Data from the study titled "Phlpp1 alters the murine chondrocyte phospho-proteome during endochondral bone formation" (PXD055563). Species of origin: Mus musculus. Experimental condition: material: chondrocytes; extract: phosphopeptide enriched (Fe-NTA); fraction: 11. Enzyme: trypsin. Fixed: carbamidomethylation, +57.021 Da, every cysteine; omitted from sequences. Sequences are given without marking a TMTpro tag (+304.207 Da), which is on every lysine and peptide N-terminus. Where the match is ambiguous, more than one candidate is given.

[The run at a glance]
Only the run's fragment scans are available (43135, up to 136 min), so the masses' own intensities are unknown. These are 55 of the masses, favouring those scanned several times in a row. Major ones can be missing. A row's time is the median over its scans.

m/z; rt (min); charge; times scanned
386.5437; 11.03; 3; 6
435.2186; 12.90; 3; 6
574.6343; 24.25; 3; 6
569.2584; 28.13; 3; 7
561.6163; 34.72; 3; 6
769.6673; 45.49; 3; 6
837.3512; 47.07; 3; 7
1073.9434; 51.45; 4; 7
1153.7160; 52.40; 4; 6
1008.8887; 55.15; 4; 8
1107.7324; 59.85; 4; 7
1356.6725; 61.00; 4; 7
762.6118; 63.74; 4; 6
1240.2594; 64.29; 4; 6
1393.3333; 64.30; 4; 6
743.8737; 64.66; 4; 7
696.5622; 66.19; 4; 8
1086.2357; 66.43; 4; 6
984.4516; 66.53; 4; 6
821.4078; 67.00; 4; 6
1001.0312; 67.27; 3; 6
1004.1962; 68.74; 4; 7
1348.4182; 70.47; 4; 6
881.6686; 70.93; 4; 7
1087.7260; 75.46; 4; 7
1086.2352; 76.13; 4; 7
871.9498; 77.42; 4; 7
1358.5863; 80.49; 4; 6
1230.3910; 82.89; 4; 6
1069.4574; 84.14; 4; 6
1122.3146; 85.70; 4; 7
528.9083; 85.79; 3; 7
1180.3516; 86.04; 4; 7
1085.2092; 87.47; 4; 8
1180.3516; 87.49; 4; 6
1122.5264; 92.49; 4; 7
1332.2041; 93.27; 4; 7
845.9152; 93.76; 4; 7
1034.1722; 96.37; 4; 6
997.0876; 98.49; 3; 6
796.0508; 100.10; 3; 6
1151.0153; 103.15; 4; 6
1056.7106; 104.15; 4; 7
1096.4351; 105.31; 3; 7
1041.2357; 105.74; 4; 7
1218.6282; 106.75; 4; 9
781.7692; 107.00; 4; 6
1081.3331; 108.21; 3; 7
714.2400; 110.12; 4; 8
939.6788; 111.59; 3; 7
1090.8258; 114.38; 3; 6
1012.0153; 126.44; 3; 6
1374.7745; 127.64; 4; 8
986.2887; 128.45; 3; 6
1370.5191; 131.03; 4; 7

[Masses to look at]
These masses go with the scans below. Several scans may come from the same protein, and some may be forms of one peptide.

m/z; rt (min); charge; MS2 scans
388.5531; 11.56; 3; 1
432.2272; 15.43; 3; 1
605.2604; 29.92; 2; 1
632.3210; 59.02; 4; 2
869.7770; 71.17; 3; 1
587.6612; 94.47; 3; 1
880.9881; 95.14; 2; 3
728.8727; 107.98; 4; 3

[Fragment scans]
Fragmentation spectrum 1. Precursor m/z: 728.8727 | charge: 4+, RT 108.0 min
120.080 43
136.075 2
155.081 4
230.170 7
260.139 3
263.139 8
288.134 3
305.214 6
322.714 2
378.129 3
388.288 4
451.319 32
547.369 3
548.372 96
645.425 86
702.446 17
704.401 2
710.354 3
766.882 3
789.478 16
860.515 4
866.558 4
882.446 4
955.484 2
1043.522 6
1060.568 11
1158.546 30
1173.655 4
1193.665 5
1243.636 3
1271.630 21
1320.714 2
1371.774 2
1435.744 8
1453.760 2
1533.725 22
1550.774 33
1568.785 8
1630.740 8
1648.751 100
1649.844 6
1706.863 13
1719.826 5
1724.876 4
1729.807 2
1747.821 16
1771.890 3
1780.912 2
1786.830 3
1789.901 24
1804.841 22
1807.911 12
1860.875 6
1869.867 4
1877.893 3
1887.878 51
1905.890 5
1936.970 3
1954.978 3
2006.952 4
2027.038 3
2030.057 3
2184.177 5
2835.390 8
Rank 1: SSRS(ph)QLDLFDDVGTFASGPPK, 0.55; else SS(ph)RSQLDLFDDVGTFASGPPK, 0.40
Source protein: ADP-ribosylation factor GTPase-activating protein 2 (Arfgap2, Q99K28)
Peak annotations, taking the likeliest candidate: immonium F at 120.08; int. GP at 155.08; tag ion at 305.21; int. FDD at 378.13; y1 at 451.32; y2 at 548.37; y3 at 645.43; y4 at 702.45; b4-H3PO4 at 704.40; y5 at 789.48; y6 at 860.52; b6 at 1043.52; b7-H3PO4 at 1060.57; b7 at 1158.55; b8-H3PO4 at 1173.66; a8 at 1243.64; b8 at 1271.63; b9-H3PO4 at 1320.71; b10-H3PO4 at 1435.74; b10 at 1533.73; b11-H3PO4 at 1550.77; b11-H2O at 1630.74; b11 at 1648.75; b12-H3PO4 at 1649.84; b13-H3PO4 at 1706.86; a12 at 1719.83; b12-H2O at 1729.81; b12 at 1747.82; b13-H2O at 1786.83; b13 at 1804.84; b14-H3PO4 at 1807.91; a14 at 1877.89; b14-H2O at 1887.88; b14 at 1905.89; b15-H3PO4 at 1954.98

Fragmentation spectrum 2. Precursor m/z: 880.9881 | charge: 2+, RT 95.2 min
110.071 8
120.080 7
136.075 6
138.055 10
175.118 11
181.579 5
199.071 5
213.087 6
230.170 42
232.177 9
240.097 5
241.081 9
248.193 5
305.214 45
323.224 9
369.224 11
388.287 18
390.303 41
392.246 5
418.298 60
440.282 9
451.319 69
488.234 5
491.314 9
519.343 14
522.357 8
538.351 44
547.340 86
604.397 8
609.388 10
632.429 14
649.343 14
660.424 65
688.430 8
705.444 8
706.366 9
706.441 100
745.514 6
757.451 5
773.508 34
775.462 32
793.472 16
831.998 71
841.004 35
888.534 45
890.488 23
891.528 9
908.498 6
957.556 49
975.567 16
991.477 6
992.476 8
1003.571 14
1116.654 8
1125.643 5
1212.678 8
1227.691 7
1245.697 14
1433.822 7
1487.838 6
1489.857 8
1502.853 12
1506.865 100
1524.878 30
Rank 1: IEILDS(ph)PASK, 0.99
Source protein: NOP protein chaperone 1 (Nopchap1, Q9CX66)
Peak annotations: tag ion at 305.21; a1 at 390.30; b1 at 418.30; y1 at 451.32; a2 at 519.34; y2 at 538.35; b2 at 547.34; y3 at 609.39; a3 at 632.43; b3 at 660.42; y4-H2O at 688.43; y4 at 706.44; a4 at 745.51; b4 at 773.51; y5-H3PO4 at 775.46; precursor-H3PO4²⁺ at 832.00; b5 at 888.53; y6-H3PO4 at 890.49; b6-H3PO4 at 957.56; y7-H3PO4 at 1003.57; y8-H3PO4 at 1116.65; b8-H3PO4 at 1125.64; b9-H3PO4 at 1212.68; y9-H3PO4 at 1245.70

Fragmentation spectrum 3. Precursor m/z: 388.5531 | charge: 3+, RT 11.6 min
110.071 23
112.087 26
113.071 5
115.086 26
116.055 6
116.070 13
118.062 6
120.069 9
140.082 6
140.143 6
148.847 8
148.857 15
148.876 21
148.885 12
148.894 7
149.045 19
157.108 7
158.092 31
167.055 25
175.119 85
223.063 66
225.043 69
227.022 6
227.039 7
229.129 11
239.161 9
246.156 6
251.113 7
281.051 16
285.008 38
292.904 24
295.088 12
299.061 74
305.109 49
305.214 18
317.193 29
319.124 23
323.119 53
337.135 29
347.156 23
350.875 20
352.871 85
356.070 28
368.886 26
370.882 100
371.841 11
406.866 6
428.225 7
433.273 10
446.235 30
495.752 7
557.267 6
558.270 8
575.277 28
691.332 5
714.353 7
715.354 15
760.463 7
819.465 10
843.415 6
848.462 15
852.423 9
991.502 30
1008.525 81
Rank 1: QREEAAR, 0.99
Source protein: 28 kDa heat- and acid-stable phosphoprotein (Pdap1, Q3UHX2)
Peak annotations: immonium R-NH3 at 112.09; y1-H2O at 157.11; y1-NH3 at 158.09; y1 at 175.12; y2-NH3 at 229.13; y2 at 246.16; tag ion at 305.21; y3 at 317.19; y4-H2O at 428.23; b1 at 433.27; y4 at 446.24; y5-H2O at 557.27; y5 at 575.28; y6-NH3 at 714.35

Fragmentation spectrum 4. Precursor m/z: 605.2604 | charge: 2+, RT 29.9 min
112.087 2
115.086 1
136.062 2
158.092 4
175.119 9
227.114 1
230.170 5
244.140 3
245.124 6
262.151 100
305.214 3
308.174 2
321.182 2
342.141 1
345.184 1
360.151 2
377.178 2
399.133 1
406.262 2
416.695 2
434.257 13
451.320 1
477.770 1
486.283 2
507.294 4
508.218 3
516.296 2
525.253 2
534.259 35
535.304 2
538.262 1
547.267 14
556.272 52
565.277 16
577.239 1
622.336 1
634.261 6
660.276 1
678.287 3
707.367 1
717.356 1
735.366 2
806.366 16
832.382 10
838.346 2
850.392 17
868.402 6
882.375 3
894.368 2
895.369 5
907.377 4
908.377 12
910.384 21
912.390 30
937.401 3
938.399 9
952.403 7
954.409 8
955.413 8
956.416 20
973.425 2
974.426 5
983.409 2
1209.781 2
Rank 1: ETS(ph)MDSR, 0.98
Source protein: PC4 and SFRS1-interacting protein (Psip1, Q99JF8)
Peak annotations: immonium R-NH3 at 112.09; y1-NH3 at 158.09; y1 at 175.12; y2-H2O at 244.14; y2-NH3 at 245.12; y2 at 262.15; tag ion at 305.21; y3-NH3 at 360.15; y3 at 377.18; a1 at 406.26; b1 at 434.26; y4 at 508.22; b2 at 535.30; precursor-H3PO4²⁺ at 556.27; y5-H3PO4 at 577.24; y6-H3PO4 at 678.29; b4-H3PO4 at 735.37; b5-H3PO4 at 850.39

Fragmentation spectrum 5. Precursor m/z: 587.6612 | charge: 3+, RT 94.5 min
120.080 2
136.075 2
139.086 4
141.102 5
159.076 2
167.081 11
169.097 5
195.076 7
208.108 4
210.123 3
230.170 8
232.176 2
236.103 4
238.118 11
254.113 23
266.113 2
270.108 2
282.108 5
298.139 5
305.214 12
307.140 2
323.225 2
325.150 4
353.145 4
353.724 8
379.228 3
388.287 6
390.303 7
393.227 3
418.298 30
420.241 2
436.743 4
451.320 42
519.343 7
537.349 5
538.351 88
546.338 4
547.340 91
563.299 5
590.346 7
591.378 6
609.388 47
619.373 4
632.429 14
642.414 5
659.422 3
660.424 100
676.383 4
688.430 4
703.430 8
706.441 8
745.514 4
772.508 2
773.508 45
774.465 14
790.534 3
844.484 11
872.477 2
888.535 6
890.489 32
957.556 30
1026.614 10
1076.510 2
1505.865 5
Same neutral mass as scan 2, at another charge. Recurring here: scan 2's b2, b3, b4, b5, y1, y2, y3 and y4.
Rank 1: IEILDS(ph)PASK, 0.99
Source protein: NOP protein chaperone 1 (Nopchap1, Q9CX66)
Peak annotations: int. PA-CO at 141.10; int. AS at 159.08; int. PA at 169.10; tag ion at 305.21; y4²⁺ at 353.72; a1 at 390.30; b1 at 418.30; y1 at 451.32; a2 at 519.34; y2 at 538.35; b2 at 547.34; y3-H2O at 591.38; y3 at 609.39; a3 at 632.43; b3-H2O at 642.41; b3 at 660.42; y4-H2O at 688.43; y4 at 706.44; a4 at 745.51; b4 at 773.51; b5 at 888.54; y6-H3PO4 at 890.49; b6-H3PO4 at 957.56

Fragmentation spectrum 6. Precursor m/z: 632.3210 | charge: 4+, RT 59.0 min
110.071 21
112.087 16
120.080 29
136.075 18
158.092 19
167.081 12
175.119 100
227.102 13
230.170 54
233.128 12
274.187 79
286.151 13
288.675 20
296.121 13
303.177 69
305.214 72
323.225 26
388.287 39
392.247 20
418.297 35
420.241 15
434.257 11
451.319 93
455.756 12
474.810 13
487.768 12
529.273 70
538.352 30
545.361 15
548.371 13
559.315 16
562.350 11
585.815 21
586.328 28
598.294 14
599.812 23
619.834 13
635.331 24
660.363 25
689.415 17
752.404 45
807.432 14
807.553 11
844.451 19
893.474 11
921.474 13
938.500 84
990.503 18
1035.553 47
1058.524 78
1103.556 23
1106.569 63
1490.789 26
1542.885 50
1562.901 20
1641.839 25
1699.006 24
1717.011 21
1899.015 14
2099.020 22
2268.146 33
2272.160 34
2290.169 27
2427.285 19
Rank 1: RDTFNPYAEKS(ph)PEQR, 0.95
Source protein: Vascular endothelial growth factor receptor 3 (Flt4, P35917)
Peak annotations: immonium R-NH3 at 112.09; immonium F at 120.08; immonium Y at 136.08; y1-NH3 at 158.09; y1 at 175.12; y2-NH3 at 286.15; b2²⁺ at 288.68; y2 at 303.18; tag ion at 305.21; y4 at 529.27; b2-NH3 at 559.32; y5-H3PO4 at 598.29; b7²⁺ at 599.81; b8²⁺ at 635.33; b3-NH3 at 660.36; b4-NH3 at 807.43; b5-NH3 at 921.47; b5 at 938.50; b11-H2O²⁺ at 990.50; b6 at 1035.55; y10-H3PO4 at 1490.79

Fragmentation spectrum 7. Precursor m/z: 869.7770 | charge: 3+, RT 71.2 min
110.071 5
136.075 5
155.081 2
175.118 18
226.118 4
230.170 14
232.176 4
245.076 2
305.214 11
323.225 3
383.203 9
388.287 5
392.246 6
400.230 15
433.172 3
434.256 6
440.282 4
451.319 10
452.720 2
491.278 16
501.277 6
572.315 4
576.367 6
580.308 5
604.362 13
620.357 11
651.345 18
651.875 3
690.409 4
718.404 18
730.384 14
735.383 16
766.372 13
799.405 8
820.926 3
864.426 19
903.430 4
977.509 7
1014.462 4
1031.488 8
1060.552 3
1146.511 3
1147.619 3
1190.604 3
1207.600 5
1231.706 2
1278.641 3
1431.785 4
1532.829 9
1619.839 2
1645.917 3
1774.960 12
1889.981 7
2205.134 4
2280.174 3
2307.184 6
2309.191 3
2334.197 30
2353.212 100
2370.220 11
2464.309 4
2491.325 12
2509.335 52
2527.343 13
Rank 1: SIDDEITEAKS(ph)GTATPQR, 0.95
Source protein: 5'-AMP-activated protein kinase catalytic subunit alpha-1 (Prkaa1, Q5EG47)
Peak annotations: y1 at 175.12; tag ion at 305.21; y3-NH3 at 383.20; b1 at 392.25; y3 at 400.23; y4 at 501.28; y5 at 572.32; b3 at 620.36; y10-H3PO4²⁺ at 651.88; y7 at 730.38; b4 at 735.38; y8-H3PO4 at 799.41; b5 at 864.43; b6 at 977.51; b7-H2O at 1060.55; b8 at 1207.60; y9-H3PO4 at 1231.71; b9 at 1278.64; y11-H3PO4 at 1431.79; y12-H3PO4 at 1532.83; y13-H3PO4 at 1645.92; y14-H3PO4 at 1774.96; y15-H3PO4 at 1889.98

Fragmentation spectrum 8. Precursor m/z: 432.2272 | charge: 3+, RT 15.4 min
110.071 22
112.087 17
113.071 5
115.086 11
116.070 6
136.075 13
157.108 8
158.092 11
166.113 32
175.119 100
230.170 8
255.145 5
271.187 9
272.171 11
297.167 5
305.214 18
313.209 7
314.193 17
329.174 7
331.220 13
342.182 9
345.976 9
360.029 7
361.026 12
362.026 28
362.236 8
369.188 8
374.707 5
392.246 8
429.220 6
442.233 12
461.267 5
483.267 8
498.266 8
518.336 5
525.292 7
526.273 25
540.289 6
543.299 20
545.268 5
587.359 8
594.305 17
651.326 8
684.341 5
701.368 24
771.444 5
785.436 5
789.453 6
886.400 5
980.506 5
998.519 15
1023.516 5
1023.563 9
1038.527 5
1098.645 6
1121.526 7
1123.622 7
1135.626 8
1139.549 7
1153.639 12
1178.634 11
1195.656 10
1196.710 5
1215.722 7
Rank 1: SSDGTPDRR, 0.99
Source protein: Transient receptor potential cation channel subfamily V member 4 (Trpv4, Q9EPK8)
Peak annotations: immonium R-NH3 at 112.09; y1-H2O at 157.11; y1-NH3 at 158.09; y2²⁺ at 166.11; y1 at 175.12; tag ion at 305.21; y2-H2O at 313.21; y2-NH3 at 314.19; y2 at 331.22; y6-H2O²⁺ at 342.18; int. PDR at 369.19; b1 at 392.25; y3-NH3 at 429.22; b2-H2O at 461.27; y4-H2O at 525.29; y4-NH3 at 526.27; y4 at 543.30; b3 at 594.31; b4 at 651.33; y6-NH3 at 684.34; y6 at 701.37; y8-NH3 at 886.40

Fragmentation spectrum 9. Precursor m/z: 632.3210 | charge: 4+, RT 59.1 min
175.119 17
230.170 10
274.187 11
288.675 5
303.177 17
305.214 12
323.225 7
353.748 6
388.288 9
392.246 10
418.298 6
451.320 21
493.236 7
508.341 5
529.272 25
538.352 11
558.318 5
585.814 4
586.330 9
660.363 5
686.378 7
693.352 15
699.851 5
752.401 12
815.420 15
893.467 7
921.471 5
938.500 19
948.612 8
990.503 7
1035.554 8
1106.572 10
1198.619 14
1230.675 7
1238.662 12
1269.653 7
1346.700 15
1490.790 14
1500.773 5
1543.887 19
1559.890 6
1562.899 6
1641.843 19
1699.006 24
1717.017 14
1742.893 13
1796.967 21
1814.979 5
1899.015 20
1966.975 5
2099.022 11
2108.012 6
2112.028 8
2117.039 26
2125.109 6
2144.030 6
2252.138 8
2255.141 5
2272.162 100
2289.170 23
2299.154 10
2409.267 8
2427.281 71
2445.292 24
The same precursor as scan 6 and at about the same time. The peaks in common include scan 6's b2²⁺, b5, b6, y1, y2 and y4.
Rank 1: RDTFNPYAEKS(ph)PEQR, 0.99
Source protein: Vascular endothelial growth factor receptor 3 (Flt4, P35917)
Peak annotations: y1 at 175.12; b2²⁺ at 288.68; y2 at 303.18; tag ion at 305.21; y4 at 529.27; b3-NH3 at 660.36; b9²⁺ at 699.85; b5-NH3 at 921.47; b5 at 938.50; b11-H2O²⁺ at 990.50; b6 at 1035.55; b7 at 1198.62; y8-H3PO4 at 1230.68; b8 at 1269.65; y10-H3PO4 at 1490.79

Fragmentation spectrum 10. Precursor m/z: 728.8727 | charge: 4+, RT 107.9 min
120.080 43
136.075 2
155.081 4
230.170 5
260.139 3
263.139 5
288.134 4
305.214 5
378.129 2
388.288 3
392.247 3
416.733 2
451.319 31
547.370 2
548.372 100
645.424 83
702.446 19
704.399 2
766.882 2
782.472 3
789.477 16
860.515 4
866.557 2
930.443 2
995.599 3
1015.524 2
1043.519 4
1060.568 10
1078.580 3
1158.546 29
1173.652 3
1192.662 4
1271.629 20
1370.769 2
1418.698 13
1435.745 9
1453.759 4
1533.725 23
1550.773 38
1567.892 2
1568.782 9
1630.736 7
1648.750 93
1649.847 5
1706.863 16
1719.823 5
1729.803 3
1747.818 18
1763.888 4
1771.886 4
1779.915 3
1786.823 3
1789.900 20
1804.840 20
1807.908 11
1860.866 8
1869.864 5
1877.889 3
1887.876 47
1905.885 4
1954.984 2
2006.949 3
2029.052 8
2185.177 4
Rank 1: SS(ph)RSQLDLFDDVGTFASGPPK, 0.60; else SSRS(ph)QLDLFDDVGTFASGPPK, 0.35
Source protein: ADP-ribosylation factor GTPase-activating protein 2 (Arfgap2, Q99K28)
Peak annotations, taking the likeliest candidate: immonium F at 120.08; int. GP at 155.08; tag ion at 305.21; int. FDD at 378.13; b1 at 392.25; b5-H3PO4²⁺ at 416.73; y1 at 451.32; y2 at 548.37; y3 at 645.42; y4 at 702.45; b4-H3PO4 at 704.40; y5 at 789.48; y6 at 860.52; b5 at 930.44; a6 at 1015.52; b6 at 1043.52; b7-H3PO4 at 1060.57; b7 at 1158.55; b8-H3PO4 at 1173.65; b8 at 1271.63; b9 at 1418.70; b10-H3PO4 at 1435.75; b10 at 1533.73; b11-H3PO4 at 1550.77; b11-H2O at 1630.74; b11 at 1648.75; b12-H3PO4 at 1649.85; b13-H3PO4 at 1706.86; a12 at 1719.82; b12-H2O at 1729.80; b12 at 1747.82; b13-H2O at 1786.82; b13 at 1804.84; b14-H3PO4 at 1807.91; a14 at 1877.89; b14-H2O at 1887.88; b14 at 1905.89; b15-H3PO4 at 1954.98

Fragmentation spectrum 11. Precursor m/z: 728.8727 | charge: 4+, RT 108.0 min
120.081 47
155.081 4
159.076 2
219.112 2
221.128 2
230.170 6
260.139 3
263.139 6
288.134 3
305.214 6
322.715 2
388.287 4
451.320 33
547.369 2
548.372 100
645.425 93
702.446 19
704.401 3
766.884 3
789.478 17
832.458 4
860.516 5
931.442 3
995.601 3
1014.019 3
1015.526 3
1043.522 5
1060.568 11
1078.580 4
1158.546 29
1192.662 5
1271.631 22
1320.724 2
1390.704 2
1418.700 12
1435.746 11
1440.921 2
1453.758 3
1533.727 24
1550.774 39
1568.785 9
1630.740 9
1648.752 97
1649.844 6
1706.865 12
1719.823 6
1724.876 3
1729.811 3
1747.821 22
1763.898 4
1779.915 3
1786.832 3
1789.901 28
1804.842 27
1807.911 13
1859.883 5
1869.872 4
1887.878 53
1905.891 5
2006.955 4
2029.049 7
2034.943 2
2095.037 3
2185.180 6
Rank 1: SSRS(ph)QLDLFDDVGTFASGPPK, 0.55; else SS(ph)RSQLDLFDDVGTFASGPPK, 0.40
Source protein: ADP-ribosylation factor GTPase-activating protein 2 (Arfgap2, Q99K28)
Peak annotations, taking the likeliest candidate: immonium F at 120.08; int. GP at 155.08; int. GT at 159.08; int. FA at 219.11; tag ion at 305.21; y1 at 451.32; y2 at 548.37; y3 at 645.43; y4 at 702.45; b4-H3PO4 at 704.40; y5 at 789.48; b5-H3PO4 at 832.46; y6 at 860.52; a6 at 1015.53; b6 at 1043.52; b7-H3PO4 at 1060.57; b7 at 1158.55; b8 at 1271.63; b9-H3PO4 at 1320.72; a9 at 1390.70; b9 at 1418.70; b10-H3PO4 at 1435.75; b10 at 1533.73; b11-H3PO4 at 1550.77; b11-H2O at 1630.74; b11 at 1648.75; b12-H3PO4 at 1649.84; b13-H3PO4 at 1706.87; a12 at 1719.82; b12-H2O at 1729.81; b12 at 1747.82; b13-H2O at 1786.83; b13 at 1804.84; b14-H3PO4 at 1807.91; b14-H2O at 1887.88; b14 at 1905.89; b15-H2O at 2034.94

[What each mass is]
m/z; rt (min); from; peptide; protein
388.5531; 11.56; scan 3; QREEAAR; Pdap1
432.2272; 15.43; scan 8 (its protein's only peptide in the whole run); SSDGTPDRR; Trpv4 (rests on one peptide)
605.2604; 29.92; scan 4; ETS(ph)MDSR; Psip1
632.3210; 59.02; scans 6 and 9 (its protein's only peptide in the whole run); RDTFNPYAEKS(ph)PEQR; Flt4 (rests on one peptide)
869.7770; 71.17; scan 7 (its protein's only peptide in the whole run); SIDDEITEAKS(ph)GTATPQR; Prkaa1 (rests on one peptide)
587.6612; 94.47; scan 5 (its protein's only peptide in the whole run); IEILDS(ph)PASK; Nopchap1 (rests on one peptide)
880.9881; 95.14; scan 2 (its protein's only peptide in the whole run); IEILDS(ph)PASK; Nopchap1 (rests on one peptide)
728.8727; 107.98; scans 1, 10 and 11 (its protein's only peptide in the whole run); SS(ph)RSQLDLFDDVGTFASGPPK (site uncertain); Arfgap2 (rests on one peptide)